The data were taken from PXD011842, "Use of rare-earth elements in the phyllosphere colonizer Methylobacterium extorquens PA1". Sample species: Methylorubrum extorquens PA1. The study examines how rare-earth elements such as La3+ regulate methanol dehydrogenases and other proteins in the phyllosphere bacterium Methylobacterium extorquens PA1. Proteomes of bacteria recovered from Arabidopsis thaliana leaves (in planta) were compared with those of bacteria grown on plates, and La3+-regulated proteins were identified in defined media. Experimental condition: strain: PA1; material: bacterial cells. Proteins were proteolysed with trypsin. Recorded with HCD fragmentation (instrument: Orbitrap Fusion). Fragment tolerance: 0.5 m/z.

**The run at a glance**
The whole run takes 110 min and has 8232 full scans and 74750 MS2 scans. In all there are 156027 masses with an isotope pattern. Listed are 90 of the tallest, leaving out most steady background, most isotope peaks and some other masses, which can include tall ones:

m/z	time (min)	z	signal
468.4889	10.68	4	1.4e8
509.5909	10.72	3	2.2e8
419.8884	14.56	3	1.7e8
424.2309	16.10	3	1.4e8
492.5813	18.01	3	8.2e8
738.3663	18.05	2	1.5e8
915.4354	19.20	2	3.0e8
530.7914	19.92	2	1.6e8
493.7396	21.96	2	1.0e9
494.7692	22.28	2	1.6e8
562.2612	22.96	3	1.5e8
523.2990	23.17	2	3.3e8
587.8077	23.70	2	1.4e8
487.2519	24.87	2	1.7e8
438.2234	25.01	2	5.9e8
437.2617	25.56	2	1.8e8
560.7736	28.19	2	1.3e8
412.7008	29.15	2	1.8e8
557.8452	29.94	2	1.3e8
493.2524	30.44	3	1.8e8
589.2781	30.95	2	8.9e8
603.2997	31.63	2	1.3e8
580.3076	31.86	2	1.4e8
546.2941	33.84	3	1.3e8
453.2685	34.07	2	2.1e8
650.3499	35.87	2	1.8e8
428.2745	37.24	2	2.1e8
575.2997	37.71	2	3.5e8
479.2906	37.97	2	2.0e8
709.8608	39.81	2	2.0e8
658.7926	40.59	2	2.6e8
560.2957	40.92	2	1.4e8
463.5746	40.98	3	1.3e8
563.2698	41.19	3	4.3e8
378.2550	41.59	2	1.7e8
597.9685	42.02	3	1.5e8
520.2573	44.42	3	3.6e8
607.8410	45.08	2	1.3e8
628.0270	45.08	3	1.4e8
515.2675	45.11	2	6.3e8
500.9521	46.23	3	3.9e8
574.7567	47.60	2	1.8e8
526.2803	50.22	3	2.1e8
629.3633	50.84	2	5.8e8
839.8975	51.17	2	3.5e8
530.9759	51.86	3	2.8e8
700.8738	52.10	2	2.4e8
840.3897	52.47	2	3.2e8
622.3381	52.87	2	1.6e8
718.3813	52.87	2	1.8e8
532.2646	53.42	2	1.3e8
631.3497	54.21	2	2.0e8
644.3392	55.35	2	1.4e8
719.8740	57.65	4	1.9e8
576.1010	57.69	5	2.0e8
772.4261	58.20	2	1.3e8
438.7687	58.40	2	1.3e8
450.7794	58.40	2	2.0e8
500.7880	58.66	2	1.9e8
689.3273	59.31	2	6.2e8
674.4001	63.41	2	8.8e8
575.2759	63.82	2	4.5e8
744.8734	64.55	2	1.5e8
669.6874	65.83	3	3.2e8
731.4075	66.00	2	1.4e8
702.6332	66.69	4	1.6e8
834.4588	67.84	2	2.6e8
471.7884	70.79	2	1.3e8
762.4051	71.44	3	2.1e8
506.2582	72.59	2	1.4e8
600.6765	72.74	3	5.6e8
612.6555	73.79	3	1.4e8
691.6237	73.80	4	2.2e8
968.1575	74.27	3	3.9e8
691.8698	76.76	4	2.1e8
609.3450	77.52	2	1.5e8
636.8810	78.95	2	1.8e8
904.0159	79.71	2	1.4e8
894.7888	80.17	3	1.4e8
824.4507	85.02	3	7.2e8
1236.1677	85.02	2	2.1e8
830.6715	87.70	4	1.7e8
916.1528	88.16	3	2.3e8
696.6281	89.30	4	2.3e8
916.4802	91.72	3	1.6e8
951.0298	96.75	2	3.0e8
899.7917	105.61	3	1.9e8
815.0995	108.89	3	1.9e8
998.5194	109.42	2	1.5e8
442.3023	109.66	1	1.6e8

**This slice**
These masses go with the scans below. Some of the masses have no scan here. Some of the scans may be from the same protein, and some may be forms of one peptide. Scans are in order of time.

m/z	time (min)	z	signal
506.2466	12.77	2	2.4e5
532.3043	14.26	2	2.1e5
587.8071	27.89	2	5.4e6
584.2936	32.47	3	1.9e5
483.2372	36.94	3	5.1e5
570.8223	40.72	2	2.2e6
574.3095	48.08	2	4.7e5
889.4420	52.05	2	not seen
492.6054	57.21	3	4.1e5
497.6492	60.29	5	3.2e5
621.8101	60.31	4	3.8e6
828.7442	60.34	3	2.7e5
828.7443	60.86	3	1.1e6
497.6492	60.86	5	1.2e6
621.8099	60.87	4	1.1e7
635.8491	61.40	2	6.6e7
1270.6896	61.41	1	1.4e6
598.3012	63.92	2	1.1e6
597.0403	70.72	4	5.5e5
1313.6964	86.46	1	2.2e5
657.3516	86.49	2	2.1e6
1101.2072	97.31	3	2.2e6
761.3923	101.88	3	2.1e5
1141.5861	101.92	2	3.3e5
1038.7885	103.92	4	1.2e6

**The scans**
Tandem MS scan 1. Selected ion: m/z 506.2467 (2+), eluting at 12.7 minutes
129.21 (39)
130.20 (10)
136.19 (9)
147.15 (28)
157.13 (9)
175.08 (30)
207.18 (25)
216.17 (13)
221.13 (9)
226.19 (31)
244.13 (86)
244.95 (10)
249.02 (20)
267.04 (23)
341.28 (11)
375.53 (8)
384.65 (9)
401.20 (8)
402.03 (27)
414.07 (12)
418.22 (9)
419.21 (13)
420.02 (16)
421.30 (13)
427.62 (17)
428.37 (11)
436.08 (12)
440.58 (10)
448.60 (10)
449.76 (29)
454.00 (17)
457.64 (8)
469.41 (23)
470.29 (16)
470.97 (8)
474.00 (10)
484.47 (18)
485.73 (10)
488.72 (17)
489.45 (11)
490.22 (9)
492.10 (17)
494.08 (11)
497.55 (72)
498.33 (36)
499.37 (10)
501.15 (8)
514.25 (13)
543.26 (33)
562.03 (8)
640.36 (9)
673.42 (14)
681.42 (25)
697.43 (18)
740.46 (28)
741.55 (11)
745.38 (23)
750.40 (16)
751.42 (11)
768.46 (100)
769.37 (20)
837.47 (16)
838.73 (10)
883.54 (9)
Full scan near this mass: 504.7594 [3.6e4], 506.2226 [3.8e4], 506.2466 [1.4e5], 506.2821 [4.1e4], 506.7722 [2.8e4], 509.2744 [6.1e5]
Assignment: DGAPQAEAPR
Certainty: 99%
Could also be: n/a
Protein: Lipoprotein (TK0001_4436, A0A2N9AUU2, Methylorubrum extorquens)
Ion assignments: 175.08 -> y1; 543.26 -> y5; 768.46 -> y7; 244.13 -> b3; 341.28 -> b4; 469.41 -> b5; 740.46 -> b8; 837.47 -> b9; 157.13 -> y1-H2O; 226.19 -> b3-H2O; 216.17 -> a3; 497.55 -> parent-H2O++; 741.55 -> b8 isotope; 769.37 -> y7 isotope

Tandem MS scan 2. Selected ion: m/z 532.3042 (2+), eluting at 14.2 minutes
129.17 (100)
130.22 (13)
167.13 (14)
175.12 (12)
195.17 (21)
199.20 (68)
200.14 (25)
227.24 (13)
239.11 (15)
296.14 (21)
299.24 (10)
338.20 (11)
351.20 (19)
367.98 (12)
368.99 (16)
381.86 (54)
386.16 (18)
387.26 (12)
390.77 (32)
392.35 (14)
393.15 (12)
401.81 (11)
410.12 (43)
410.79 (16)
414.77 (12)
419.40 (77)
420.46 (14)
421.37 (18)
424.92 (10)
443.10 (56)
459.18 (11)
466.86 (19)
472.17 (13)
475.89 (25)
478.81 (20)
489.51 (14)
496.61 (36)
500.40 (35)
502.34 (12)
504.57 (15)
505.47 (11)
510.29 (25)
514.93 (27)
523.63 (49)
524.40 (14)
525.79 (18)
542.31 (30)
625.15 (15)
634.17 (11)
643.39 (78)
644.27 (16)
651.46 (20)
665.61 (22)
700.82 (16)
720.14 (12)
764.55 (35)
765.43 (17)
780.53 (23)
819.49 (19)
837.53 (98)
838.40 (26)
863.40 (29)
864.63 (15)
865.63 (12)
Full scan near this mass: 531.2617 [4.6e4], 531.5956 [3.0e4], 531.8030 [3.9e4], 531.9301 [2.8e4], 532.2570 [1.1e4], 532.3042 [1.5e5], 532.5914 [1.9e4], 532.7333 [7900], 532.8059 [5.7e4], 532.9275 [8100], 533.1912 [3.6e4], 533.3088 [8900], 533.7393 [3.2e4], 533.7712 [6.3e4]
Assignment: IIGHTVGPNR
Certainty: 99%
Could also be: n/a
Protein: 3-deoxy-manno-octulosonate cytidylyltransferase (kdsB, A9VZK8, Methylorubrum extorquens)
Ion assignments: 175.12 -> y1; 386.16 -> y3; 443.10 -> y4; 542.31 -> y5; 643.39 -> y6; 780.53 -> y7; 390.77 -> y7++; 837.53 -> y8; 419.40 -> y8++; 475.89 -> y9++; 227.24 -> b2; 421.37 -> b4; 819.49 -> y8-H2O; 199.20 -> a2; 523.63 -> parent-H2O++; 644.27 -> y6 isotope; 838.40 -> y8 isotope

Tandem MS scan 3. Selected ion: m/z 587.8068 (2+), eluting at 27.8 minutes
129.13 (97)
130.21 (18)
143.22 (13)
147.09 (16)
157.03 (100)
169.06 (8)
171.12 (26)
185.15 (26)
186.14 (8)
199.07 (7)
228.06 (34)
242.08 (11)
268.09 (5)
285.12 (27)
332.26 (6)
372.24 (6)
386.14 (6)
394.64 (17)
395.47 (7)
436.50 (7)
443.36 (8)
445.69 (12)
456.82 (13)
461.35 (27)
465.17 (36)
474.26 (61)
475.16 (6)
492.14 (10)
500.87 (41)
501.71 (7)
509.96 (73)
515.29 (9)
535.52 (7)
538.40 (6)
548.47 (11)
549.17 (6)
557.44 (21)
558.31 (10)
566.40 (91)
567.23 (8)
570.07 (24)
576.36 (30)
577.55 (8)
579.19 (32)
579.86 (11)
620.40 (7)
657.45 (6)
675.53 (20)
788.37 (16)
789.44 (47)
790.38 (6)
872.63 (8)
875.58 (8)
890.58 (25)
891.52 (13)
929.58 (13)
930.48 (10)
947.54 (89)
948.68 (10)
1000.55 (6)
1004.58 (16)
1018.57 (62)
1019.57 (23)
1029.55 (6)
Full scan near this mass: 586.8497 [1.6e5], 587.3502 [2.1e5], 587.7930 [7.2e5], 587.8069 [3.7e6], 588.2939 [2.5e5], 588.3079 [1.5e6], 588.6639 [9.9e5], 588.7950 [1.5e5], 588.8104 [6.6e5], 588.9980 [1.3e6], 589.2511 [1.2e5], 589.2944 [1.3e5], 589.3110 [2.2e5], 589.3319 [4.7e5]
Assignment: RQTALDDDLK
Certainty: 70%
Could also be: something else (30%)
Protein: site-specific DNA-methyltransferase (adenine-specific) (Mchl_5634, B7L3F2, Methylorubrum extorquens), if the peptide is right
Ion assignments: 147.09 -> y1; 789.44 -> y7; 890.58 -> y8; 445.69 -> y8++; 1018.57 -> y9; 509.96 -> y9++; 285.12 -> b2; 242.08 -> y2-H2O; 872.63 -> y8-H2O; 268.09 -> b2-NH3; 657.45 -> a6; 129.13 -> a1 or y1-H2O; 579.19 -> parent-H2O++; 790.38 -> y7 isotope; 891.52 -> y8 isotope; 1019.57 -> y9 isotope

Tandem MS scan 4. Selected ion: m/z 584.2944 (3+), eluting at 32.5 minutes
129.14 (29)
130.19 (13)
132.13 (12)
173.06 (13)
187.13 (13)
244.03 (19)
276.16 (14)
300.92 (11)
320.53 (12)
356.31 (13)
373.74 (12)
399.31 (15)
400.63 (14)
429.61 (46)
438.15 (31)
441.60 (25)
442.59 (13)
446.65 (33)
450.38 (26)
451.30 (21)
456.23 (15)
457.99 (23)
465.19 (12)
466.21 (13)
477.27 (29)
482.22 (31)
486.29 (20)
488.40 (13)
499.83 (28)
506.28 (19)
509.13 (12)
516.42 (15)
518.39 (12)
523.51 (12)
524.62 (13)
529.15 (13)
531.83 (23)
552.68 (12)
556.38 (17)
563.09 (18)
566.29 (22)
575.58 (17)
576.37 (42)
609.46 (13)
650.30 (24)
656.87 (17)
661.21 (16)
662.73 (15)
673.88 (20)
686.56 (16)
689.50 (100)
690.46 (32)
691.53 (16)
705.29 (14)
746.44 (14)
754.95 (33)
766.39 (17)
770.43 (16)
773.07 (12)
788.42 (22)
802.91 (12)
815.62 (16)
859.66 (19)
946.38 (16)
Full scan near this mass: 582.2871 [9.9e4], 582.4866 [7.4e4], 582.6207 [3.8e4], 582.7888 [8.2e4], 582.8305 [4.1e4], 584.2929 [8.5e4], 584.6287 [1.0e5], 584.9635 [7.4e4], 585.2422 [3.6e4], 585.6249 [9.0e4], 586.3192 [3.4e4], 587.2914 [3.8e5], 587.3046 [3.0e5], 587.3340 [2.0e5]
Assignment: NQHPPGNM(ox)AVLVNSTR
Certainty: 95%
Could also be: n/a
Protein: Alcohol dehydrogenase (adhA, Q49134, Methylorubrum extorquens)
Ion assignments: 276.16 -> y2; 576.37 -> y5; 689.50 -> y6; 788.42 -> y7; 754.95 -> y14++; 446.65 -> b8++; 482.22 -> b9++; 531.83 -> b10++; 477.27 -> y4 or b4; 690.46 -> y6 isotope

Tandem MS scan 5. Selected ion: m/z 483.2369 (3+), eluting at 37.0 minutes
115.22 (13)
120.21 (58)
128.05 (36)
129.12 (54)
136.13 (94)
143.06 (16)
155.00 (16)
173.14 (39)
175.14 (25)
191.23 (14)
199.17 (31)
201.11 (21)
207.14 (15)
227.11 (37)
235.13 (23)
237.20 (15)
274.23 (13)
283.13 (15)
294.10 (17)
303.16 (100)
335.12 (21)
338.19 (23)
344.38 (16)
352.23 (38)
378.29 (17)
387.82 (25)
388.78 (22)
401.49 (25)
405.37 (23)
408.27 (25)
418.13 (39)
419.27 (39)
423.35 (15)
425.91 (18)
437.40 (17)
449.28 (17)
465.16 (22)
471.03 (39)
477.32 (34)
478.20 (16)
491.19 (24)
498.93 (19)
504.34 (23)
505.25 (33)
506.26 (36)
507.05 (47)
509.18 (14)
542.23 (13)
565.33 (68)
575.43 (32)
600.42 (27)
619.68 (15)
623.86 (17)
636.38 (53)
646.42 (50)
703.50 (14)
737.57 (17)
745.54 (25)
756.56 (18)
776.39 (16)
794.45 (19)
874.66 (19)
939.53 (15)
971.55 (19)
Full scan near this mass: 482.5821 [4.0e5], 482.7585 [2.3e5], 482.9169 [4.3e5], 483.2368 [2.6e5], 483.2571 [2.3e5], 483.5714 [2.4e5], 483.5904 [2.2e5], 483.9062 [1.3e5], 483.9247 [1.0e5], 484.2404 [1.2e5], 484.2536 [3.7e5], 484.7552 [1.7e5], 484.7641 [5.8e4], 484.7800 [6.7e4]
Assignment: KSGAFYGTAFDQR
Certainty: 99%
Could also be: n/a
Protein: Gfo/Idh/MocA family oxidoreductase (KEC54_15105, A0AAX3WBA4, Methylorubrum extorquens)
Ion assignments: 175.14 -> y1; 303.16 -> y2; 418.13 -> y3; 565.33 -> y4; 283.13 -> y4++; 636.38 -> y5; 491.19 -> b5; 776.39 -> y7-H2O; 199.17 -> b2-NH3; 794.45 -> y7 or b8-H2O; 477.32 -> parent-H2O+++; 120.21 -> imm F; 136.13 -> imm Y

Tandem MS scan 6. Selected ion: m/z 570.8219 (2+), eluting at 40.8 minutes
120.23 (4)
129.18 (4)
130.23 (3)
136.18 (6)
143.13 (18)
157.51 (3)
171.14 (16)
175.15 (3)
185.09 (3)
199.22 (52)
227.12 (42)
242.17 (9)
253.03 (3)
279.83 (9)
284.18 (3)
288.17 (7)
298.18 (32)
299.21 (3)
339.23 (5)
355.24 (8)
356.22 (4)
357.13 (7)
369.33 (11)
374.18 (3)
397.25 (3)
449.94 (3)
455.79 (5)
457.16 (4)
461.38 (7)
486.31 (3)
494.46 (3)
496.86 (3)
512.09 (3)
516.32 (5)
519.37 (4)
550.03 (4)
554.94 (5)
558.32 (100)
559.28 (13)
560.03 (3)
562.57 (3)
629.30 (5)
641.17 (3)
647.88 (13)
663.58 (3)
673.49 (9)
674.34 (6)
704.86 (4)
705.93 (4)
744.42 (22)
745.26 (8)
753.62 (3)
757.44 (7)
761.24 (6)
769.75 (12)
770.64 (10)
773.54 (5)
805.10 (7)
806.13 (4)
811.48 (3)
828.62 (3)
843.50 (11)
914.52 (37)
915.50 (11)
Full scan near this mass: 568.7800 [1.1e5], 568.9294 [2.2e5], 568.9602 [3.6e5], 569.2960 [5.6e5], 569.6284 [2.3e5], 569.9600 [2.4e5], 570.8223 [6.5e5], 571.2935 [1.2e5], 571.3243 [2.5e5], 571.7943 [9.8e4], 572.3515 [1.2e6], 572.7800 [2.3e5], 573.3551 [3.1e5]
Assignment: LIAVADPGAASR
Certainty: 99%
Could also be: n/a
Protein: Gfo/Idh/MocA family oxidoreductase (KEC54_15105, A0AAX3WBA4, Methylorubrum extorquens)
Ion assignments: 175.15 -> y1; 461.38 -> y5; 558.32 -> y6; 279.83 -> y6++; 673.49 -> y7; 744.42 -> y8; 843.50 -> y9; 914.52 -> y10; 227.12 -> b2; 298.18 -> b3; 397.25 -> b4; 199.22 -> a2; 369.33 -> a4; 559.28 -> y6 isotope; 745.26 -> y8 isotope; 915.50 -> y10 isotope

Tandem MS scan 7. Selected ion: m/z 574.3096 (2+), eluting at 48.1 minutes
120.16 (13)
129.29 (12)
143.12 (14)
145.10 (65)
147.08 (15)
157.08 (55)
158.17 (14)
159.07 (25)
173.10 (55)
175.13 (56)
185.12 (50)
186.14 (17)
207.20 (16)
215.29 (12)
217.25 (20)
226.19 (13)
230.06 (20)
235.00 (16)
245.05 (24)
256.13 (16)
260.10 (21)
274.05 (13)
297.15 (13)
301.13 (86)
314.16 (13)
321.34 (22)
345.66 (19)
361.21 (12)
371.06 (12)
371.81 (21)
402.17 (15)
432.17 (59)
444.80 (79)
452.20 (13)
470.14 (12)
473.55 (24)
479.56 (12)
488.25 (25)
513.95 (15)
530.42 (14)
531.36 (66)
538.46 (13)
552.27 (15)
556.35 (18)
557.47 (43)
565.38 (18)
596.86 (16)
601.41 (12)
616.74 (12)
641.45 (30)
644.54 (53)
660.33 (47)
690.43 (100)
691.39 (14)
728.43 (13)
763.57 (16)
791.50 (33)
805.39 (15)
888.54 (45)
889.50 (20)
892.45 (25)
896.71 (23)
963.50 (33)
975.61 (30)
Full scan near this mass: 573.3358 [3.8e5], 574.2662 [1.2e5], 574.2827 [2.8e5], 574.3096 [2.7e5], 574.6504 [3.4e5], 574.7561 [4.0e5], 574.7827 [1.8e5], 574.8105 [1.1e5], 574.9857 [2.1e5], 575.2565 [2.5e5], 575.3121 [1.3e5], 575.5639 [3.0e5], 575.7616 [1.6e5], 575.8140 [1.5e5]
Assignment: TASPFLEQVR
Certainty: 99%
Could also be: n/a
Protein: Gfo/Idh/MocA family oxidoreductase (KEC54_15105, A0AAX3WBA4, Methylorubrum extorquens)
Ion assignments: 175.13 -> y1; 402.17 -> y3; 531.36 -> y4; 644.54 -> y5; 791.50 -> y6; 888.54 -> y7; 444.80 -> y7++; 975.61 -> y8; 173.10 -> b2; 260.10 -> b3; 157.08 -> y1-H2O; 256.13 -> y2-H2O; 728.43 -> b7-H2O; 145.10 -> a2; 565.38 -> parent-H2O++; 120.16 -> imm F; 889.50 -> y7 isotope

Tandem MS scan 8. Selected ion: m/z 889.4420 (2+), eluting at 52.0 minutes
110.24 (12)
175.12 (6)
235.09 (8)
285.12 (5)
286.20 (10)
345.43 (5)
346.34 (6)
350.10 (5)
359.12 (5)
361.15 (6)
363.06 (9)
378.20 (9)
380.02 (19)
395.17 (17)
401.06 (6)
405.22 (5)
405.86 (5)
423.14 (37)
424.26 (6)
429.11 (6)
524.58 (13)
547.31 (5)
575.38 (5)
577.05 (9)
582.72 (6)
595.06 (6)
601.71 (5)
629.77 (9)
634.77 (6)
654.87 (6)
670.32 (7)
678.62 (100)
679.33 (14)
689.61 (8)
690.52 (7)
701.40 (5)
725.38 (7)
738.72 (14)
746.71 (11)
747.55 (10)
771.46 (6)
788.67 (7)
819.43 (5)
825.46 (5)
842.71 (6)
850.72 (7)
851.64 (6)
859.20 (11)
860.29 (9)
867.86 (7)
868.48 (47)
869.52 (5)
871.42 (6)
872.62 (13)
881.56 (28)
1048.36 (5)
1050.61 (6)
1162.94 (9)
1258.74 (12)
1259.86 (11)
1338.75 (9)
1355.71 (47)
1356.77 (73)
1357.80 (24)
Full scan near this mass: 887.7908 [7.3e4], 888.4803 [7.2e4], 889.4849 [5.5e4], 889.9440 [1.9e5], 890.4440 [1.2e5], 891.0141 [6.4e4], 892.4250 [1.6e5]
Assignment: (carb)-NQHPPGNMAVLVNSTR
Certainty: 75%
Could also be: something else (25%)
Protein: Alcohol dehydrogenase (adhA, Q49134, Methylorubrum extorquens), if the peptide is right
Ion assignments: 175.12 -> y1; 363.06 -> y3; 689.61 -> y6; 1258.74 -> y12; 629.77 -> y12++; 1355.71 -> y13; 678.62 -> y13++; 286.20 -> b2; 423.14 -> b3; 1338.75 -> y13-NH3; 405.22 -> b3-H2O; 395.17 -> a3; 110.24 -> imm H; 424.26 -> b3 isotope; 1259.86 -> y12 isotope

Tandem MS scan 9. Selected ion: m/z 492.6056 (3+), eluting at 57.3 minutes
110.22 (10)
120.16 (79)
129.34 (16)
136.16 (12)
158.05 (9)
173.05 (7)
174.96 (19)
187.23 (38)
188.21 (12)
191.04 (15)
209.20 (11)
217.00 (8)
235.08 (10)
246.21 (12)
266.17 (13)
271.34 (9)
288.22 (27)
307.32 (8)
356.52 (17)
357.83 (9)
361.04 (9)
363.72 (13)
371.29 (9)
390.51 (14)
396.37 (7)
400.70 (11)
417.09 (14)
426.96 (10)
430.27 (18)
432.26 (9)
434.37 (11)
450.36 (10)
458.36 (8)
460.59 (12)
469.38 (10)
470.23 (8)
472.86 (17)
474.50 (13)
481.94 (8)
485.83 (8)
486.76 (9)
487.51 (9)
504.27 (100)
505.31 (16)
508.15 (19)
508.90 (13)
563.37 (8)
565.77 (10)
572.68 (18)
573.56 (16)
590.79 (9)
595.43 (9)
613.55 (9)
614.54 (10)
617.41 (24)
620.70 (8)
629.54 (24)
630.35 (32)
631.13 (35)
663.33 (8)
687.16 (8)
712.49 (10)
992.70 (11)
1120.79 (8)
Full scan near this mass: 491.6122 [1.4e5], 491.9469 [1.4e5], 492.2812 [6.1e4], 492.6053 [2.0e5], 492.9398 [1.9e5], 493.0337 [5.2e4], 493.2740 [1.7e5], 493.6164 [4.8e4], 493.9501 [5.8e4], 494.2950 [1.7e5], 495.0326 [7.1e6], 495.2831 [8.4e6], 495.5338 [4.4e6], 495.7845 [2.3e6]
Assignment: FAHKLDFLSELR
Certainty: 99%
Could also be: n/a
Protein: Exodeoxyribonuclease III (xth, A0AAX3WE68, Methylorubrum extorquens)
Ion assignments: 174.96 -> y1; 288.22 -> y2; 417.09 -> y3; 209.20 -> y3++; 504.27 -> y4; 617.41 -> y5; 992.70 -> y8; 1120.79 -> y9; 629.54 -> y10++; 712.49 -> b6; 430.27 -> b7++; 158.05 -> y1-NH3; 191.04 -> a2; 110.22 -> imm H; 120.16 -> imm F; 505.31 -> y4 isotope

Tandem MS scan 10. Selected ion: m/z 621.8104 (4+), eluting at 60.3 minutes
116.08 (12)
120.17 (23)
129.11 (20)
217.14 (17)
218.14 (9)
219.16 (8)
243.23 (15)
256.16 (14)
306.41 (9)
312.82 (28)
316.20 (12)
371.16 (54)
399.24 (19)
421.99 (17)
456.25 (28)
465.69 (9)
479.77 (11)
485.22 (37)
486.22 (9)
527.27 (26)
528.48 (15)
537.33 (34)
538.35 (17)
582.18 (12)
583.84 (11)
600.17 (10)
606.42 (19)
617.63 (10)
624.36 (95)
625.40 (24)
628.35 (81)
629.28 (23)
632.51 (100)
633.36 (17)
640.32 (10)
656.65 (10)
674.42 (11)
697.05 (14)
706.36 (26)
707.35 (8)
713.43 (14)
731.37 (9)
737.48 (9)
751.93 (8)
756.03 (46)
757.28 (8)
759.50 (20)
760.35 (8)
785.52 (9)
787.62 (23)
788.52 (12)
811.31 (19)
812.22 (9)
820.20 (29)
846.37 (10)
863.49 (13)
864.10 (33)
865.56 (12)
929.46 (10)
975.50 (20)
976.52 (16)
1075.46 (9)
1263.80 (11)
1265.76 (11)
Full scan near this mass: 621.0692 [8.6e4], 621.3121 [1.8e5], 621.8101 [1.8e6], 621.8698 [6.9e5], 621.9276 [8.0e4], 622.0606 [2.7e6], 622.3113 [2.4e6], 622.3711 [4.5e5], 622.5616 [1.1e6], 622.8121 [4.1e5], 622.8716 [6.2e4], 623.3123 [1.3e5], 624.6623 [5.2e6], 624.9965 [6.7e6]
Assignment: RVDPC(cam)MSEVFPWDKIPAAHTK
Certainty: 99%
Could also be: n/a
Protein: Alcohol dehydrogenase (adhA, Q49134, Methylorubrum extorquens)
Ion assignments: 456.25 -> y4; 527.27 -> y5; 624.36 -> y6; 312.82 -> y6++; 737.48 -> y7; 865.56 -> y8; 583.84 -> y10++; 1263.80 -> y11; 632.51 -> y11++; 706.36 -> y12++; 820.20 -> y14++; 863.49 -> y15++; 929.46 -> y16++; 256.16 -> b2; 371.16 -> b3; 628.35 -> b5; 759.50 -> b6; 846.37 -> b7; 975.50 -> b8; 606.42 -> y6-H2O; 731.37 -> a6; 617.63 -> parent-H2O++++; 120.17 -> imm F; 625.40 -> y6 isotope; 629.28 -> b5 isotope; 760.35 -> b6 isotope

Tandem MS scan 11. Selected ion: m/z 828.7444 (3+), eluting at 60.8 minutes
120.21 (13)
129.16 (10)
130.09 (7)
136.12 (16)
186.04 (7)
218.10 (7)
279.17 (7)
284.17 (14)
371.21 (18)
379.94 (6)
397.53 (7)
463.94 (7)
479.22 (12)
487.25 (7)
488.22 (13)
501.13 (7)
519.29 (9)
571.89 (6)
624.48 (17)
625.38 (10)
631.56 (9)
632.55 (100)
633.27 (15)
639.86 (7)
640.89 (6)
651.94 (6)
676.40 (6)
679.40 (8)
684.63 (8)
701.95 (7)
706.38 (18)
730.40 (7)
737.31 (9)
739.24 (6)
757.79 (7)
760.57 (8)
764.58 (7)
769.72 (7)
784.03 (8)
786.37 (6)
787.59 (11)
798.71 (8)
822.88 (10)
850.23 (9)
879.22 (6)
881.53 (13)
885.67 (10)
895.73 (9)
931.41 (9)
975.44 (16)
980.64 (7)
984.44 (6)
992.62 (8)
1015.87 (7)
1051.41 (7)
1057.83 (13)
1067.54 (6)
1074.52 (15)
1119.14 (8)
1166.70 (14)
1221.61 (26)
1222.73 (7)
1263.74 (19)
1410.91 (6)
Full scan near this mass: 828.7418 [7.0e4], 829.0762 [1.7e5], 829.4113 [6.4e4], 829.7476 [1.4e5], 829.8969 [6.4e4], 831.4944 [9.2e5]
The same neutral mass as scan 10, in a different charge state. Recurring here: scan 10's b3, b8, y6, y11 and y11++.
Assignment: RVDPC(cam)MSEVFPWDKIPAAHTK
Certainty: 99%
Could also be: n/a
Protein: Alcohol dehydrogenase (adhA, Q49134, Methylorubrum extorquens)
Ion assignments: 624.48 -> y6; 980.64 -> y9; 1166.70 -> y10; 1263.74 -> y11; 632.55 -> y11++; 1410.91 -> y12; 1057.83 -> y18++; 371.21 -> b3; 975.44 -> b8; 488.22 -> b8++; 1074.52 -> b9; 1221.61 -> b10; 931.41 -> b15++; 1119.14 -> b19++; 129.16 -> a1 or y1-H2O; 822.88 -> parent-H2O+++; 120.21 -> imm F; 1222.73 -> b10 isotope

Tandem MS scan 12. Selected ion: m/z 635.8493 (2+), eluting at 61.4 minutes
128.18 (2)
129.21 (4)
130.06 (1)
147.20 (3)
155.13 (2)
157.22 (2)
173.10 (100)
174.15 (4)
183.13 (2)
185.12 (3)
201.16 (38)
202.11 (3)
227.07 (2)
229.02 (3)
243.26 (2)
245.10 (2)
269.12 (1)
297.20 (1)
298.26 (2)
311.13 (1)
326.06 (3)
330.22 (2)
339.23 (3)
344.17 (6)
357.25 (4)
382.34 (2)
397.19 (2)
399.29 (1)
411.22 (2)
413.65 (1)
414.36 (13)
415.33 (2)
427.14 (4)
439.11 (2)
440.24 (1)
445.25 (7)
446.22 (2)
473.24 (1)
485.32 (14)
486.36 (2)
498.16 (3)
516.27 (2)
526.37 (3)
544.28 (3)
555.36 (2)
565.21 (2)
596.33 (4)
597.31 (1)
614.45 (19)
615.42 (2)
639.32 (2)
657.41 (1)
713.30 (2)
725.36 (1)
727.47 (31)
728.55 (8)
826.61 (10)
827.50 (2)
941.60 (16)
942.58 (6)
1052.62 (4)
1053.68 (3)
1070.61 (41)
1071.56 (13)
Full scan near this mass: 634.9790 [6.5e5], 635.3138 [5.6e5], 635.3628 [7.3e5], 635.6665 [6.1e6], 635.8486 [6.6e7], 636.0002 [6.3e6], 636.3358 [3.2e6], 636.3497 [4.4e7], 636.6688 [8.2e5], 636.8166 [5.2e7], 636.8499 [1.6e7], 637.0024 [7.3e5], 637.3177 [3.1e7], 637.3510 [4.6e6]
Assignment: TVEDVIEAGPLK
Certainty: 99%
Could also be: n/a
Protein: Alcohol dehydrogenase (adhA, Q49134, Methylorubrum extorquens)
Ion assignments: 147.20 -> y1; 357.25 -> y3; 414.36 -> y4; 485.32 -> y5; 614.45 -> y6; 727.47 -> y7; 826.61 -> y8; 941.60 -> y9; 1070.61 -> y10; 201.16 -> b2; 330.22 -> b3; 445.25 -> b4; 544.28 -> b5; 657.41 -> b6; 129.21 -> y1-H2O; 339.23 -> y3-H2O; 596.33 -> y6-H2O; 1052.62 -> y10-H2O; 183.13 -> b2-H2O; 427.14 -> b4-H2O; 526.37 -> b5-H2O; 173.10 -> a2; 415.33 -> y4 isotope; 446.22 -> b4 isotope; 486.36 -> y5 isotope; 615.42 -> y6 isotope; 728.55 -> y7 isotope; 827.50 -> y8 isotope; 942.58 -> y9 isotope; 1071.56 -> y10 isotope

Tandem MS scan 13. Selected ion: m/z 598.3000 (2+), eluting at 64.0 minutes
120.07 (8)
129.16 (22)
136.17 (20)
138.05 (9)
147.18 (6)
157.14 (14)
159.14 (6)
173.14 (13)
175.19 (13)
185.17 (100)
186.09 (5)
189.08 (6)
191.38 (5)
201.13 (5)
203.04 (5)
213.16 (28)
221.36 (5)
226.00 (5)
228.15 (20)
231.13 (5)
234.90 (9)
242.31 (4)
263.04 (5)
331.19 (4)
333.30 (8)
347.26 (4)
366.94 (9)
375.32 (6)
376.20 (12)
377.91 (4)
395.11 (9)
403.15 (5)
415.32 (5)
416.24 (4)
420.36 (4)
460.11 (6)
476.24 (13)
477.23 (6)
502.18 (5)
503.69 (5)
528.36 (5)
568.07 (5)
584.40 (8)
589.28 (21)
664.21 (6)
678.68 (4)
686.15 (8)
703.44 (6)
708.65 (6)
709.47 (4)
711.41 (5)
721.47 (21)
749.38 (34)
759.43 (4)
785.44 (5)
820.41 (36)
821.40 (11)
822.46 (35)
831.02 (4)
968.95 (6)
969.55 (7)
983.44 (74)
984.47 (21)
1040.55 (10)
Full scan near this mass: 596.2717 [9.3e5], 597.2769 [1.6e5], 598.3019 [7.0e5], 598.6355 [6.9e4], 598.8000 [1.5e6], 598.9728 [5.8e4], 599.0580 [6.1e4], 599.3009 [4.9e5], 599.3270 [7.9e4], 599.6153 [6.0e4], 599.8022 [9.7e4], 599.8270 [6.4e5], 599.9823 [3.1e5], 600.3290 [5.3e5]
Assignment: IVYAC(cam)WLDR
Certainty: 99%
Could also be: n/a
Protein: Gfo/Idh/MocA family oxidoreductase (KEC54_15105, A0AAX3WBA4, Methylorubrum extorquens)
Ion assignments: 175.19 -> y1; 403.15 -> y3; 749.38 -> y5; 375.32 -> y5++; 820.41 -> y6; 983.44 -> y7; 213.16 -> b2; 376.20 -> b3; 157.14 -> y1-H2O; 185.17 -> a2; 136.17 -> imm Y; 159.14 -> imm W; 821.40 -> y6 isotope; 984.47 -> y7 isotope

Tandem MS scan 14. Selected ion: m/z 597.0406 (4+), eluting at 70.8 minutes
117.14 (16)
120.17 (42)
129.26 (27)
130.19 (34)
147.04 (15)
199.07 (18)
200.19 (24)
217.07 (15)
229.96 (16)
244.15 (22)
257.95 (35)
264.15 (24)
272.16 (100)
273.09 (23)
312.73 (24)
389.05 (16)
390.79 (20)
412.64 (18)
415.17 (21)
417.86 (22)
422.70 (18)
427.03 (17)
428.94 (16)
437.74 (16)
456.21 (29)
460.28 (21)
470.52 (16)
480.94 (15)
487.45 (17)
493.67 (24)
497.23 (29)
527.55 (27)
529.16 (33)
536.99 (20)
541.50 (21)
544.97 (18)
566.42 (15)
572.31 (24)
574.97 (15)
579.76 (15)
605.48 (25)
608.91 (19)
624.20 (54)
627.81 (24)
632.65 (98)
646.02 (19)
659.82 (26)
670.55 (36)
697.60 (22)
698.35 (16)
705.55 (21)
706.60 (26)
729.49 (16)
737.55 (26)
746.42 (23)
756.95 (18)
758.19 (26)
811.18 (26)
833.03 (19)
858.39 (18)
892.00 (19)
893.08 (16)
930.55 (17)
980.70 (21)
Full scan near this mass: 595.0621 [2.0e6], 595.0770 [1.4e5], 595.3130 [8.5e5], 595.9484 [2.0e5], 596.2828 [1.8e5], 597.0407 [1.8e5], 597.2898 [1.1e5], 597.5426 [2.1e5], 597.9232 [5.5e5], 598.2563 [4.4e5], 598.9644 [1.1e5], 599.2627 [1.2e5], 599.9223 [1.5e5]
Against scan 11, the neutral mass is about 99.08 Da lighter. Recurring here: scan 11's y6, y9 and y11++. Shifted by that mass: scan 11's b3 to 272.16 (b2 here).
Assignment: (cam)-VDPC(cam)MSEVFPWDKIPAAHTK
Certainty: 70%
Could also be: something else (30%)
Protein: Alcohol dehydrogenase (adhA, Q49134, Methylorubrum extorquens), if the peptide is right
Ion assignments: 147.04 -> y1; 456.21 -> y4; 624.20 -> y6; 737.55 -> y7; 980.70 -> y9; 632.65 -> y11++; 272.16 -> b2; 529.16 -> b4; 244.15 -> a2; 120.17 -> imm F

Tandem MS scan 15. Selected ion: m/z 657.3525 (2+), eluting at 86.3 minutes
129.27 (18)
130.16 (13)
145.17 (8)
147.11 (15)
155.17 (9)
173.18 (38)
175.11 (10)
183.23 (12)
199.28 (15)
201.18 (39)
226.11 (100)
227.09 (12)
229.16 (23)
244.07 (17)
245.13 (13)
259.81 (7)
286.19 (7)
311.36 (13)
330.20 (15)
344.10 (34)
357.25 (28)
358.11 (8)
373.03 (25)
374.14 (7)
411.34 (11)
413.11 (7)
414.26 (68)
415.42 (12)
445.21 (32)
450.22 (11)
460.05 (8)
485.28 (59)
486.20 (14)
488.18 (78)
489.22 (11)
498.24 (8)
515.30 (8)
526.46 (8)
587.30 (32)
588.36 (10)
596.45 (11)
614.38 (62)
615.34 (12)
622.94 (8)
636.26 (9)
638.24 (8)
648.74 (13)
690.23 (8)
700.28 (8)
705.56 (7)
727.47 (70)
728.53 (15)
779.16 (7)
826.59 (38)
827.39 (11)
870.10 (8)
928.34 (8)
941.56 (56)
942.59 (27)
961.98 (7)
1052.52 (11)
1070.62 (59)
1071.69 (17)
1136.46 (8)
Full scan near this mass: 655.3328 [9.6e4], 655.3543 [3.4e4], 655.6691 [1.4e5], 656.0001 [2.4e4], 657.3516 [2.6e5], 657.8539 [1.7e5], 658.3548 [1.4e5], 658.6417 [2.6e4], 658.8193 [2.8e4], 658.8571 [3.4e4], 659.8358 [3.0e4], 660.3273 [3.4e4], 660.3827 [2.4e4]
Against scan 12, the neutral mass is about 43.01 Da heavier. Recurring here: that scan's y3, y4, y5, y6, y7, y8, y9 and y10. Shifted by that mass: that scan's b2 to 244.07, b3 to 373.03, b4 to 488.18, b5 to 587.30, b6 to 700.28.
Assignment: (carb)-TVEDVIEAGPLK
Certainty: 85%
Could also be: something else (15%)
Protein: Alcohol dehydrogenase (adhA, Q49134, Methylorubrum extorquens)
Ion assignments: 147.11 -> y1; 357.25 -> y3; 414.26 -> y4; 485.28 -> y5; 614.38 -> y6; 727.47 -> y7; 826.59 -> y8; 941.56 -> y9; 1070.62 -> y10; 145.17 -> b1; 244.07 -> b2; 373.03 -> b3; 488.18 -> b4; 587.30 -> b5; 700.28 -> b6; 1052.52 -> y10-H2O; 226.11 -> b2-H2O; 358.11 -> y3 isotope; 374.14 -> b3 isotope; 415.42 -> y4 isotope; 486.20 -> y5 isotope; 489.22 -> b4 isotope; 588.36 -> b5 isotope; 615.34 -> y6 isotope; 728.53 -> y7 isotope; 942.59 -> y9 isotope; 1071.69 -> y10 isotope

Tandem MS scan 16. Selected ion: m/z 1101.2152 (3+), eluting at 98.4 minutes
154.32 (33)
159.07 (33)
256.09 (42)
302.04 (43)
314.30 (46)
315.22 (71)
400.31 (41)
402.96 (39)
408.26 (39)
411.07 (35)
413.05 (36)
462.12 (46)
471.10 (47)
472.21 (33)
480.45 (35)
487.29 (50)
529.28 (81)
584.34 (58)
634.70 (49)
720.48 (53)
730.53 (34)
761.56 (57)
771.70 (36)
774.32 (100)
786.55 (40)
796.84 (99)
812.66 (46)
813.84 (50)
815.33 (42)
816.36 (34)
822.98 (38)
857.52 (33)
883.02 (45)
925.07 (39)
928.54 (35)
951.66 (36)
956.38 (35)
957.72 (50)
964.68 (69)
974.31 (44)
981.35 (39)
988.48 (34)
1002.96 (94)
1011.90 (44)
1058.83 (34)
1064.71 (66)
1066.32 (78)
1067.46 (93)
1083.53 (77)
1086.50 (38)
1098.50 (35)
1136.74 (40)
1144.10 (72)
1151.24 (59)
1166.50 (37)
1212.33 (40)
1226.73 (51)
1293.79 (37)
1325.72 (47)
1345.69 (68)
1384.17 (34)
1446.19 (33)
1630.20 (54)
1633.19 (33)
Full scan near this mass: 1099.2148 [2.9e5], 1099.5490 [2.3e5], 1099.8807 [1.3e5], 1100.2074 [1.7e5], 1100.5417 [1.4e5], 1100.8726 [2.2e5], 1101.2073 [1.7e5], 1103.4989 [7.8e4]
Assignment: no confident match

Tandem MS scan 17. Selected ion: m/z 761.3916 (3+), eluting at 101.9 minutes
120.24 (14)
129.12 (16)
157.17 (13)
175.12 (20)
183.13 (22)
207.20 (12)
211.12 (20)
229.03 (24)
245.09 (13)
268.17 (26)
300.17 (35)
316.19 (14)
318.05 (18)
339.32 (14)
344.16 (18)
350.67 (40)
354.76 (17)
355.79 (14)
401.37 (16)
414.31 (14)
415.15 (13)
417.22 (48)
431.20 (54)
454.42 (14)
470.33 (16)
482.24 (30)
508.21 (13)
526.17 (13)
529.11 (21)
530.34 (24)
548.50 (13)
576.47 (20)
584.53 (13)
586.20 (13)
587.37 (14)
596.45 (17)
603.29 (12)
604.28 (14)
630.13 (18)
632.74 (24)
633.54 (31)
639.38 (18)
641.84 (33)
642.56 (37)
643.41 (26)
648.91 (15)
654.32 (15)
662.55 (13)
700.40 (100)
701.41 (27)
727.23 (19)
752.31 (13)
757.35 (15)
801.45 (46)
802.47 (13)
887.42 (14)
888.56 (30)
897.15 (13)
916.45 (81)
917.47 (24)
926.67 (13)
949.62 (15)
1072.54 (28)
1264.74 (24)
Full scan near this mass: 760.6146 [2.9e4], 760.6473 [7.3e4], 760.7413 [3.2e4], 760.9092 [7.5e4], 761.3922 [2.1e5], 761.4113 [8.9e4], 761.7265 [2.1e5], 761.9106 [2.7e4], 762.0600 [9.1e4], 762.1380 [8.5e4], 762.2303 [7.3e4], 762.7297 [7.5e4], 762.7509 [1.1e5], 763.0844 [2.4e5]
Assignment: IDAMIVEDLPLGVDTPADLER
Certainty: 99%
Could also be: n/a
Protein: 3-deoxy-manno-octulosonate cytidylyltransferase (kdsB, A9VZK8, Methylorubrum extorquens)
Ion assignments: 175.12 -> y1; 417.22 -> y3; 603.29 -> y5; 700.40 -> y6; 350.67 -> y6++; 801.45 -> y7; 401.37 -> y7++; 916.45 -> y8; 1072.54 -> y10; 641.84 -> y12++; 926.67 -> y17++; 229.03 -> b2; 300.17 -> b3; 431.20 -> b4; 887.42 -> b8; 211.12 -> b2-H2O; 701.41 -> y6 isotope; 802.47 -> y7 isotope; 917.47 -> y8 isotope

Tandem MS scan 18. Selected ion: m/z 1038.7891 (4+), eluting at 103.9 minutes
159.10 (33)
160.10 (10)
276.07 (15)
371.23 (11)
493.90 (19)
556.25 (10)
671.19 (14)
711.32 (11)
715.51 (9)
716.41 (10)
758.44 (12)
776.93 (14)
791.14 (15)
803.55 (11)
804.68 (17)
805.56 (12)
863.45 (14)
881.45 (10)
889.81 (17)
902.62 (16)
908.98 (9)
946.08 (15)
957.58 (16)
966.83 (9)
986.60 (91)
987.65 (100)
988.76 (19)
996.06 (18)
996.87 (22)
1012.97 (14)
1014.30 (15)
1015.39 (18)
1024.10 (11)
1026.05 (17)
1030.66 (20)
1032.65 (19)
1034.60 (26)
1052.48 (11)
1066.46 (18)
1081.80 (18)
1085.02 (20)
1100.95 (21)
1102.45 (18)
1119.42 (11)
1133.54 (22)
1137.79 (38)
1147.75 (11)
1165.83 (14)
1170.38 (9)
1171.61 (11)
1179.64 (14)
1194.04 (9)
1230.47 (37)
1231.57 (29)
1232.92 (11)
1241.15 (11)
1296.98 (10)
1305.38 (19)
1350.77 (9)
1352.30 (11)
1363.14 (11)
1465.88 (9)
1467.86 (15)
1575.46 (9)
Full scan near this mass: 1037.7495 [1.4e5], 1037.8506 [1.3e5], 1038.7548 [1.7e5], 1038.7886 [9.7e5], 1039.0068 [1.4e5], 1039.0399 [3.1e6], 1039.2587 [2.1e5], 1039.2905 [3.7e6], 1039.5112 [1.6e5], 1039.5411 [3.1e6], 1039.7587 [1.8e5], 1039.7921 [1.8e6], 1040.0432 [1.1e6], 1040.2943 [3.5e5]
Assignment: not identified

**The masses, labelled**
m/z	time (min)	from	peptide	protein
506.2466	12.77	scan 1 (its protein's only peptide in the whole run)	DGAPQAEAPR	Lipoprotein (A0A2N9AUU2) (rests on one peptide)
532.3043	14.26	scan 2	IIGHTVGPNR	kdsB
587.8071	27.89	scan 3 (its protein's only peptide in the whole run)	RQTALDDDLK (uncertain)	site-specific DNA-methyltransferase (adenine-specific) (B7L3F2), if the peptide is right (rests on one peptide)
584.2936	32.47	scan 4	NQHPPGNM(ox)AVLVNSTR	adhA
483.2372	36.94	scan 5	KSGAFYGTAFDQR	Gfo/Idh/MocA family oxidoreductase (A0AAX3WBA4)
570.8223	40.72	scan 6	LIAVADPGAASR	Gfo/Idh/MocA family oxidoreductase (A0AAX3WBA4)
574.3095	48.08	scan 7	TASPFLEQVR	Gfo/Idh/MocA family oxidoreductase (A0AAX3WBA4)
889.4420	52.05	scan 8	(carb)-NQHPPGNMAVLVNSTR (uncertain)	adhA, if the peptide is right
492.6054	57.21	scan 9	FAHKLDFLSELR	xth
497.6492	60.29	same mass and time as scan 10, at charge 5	RVDPC(cam)MSEVFPWDKIPAAHTK	adhA
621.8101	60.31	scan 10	RVDPC(cam)MSEVFPWDKIPAAHTK	adhA
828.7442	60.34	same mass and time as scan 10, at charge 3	RVDPC(cam)MSEVFPWDKIPAAHTK	adhA
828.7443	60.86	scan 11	RVDPC(cam)MSEVFPWDKIPAAHTK	adhA
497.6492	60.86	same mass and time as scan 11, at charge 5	RVDPC(cam)MSEVFPWDKIPAAHTK	adhA
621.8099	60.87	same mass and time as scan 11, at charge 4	RVDPC(cam)MSEVFPWDKIPAAHTK	adhA
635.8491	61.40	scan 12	TVEDVIEAGPLK	adhA
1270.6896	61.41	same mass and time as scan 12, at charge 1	TVEDVIEAGPLK	adhA
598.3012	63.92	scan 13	IVYAC(cam)WLDR	Gfo/Idh/MocA family oxidoreductase (A0AAX3WBA4)
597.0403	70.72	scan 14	(cam)-VDPC(cam)MSEVFPWDKIPAAHTK (uncertain)	adhA, if the peptide is right
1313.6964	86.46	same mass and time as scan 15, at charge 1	(carb)-TVEDVIEAGPLK	adhA
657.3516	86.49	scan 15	(carb)-TVEDVIEAGPLK	adhA
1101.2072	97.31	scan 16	unknown	-
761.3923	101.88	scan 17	IDAMIVEDLPLGVDTPADLER	kdsB
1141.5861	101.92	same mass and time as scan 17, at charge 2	IDAMIVEDLPLGVDTPADLER	kdsB
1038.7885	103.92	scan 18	unknown	-

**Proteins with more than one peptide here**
- Scans 2 and 17: 2 peptides of 3-deoxy-manno-octulosonate cytidylyltransferase (kdsB, A9VZK8, Methylorubrum extorquens). These scans cover residues 146-155 and 216-236 of its 247 residues.
- Scans 4, 10, 11, 12 and 15: 3 peptides of Alcohol dehydrogenase (adhA, Q49134, Methylorubrum extorquens). These scans cover residues 375-395, 399-414 and 419-430 of its 432 residues. Scans 8 and 14 may belong here too.
- Scans 5, 6, 7 and 13: 4 peptides of Gfo/Idh/MocA family oxidoreductase (KEC54_15105, A0AAX3WBA4, Methylorubrum extorquens). These scans cover residues 31-42, 113-125, 150-158 and 290-299 of its 342 residues.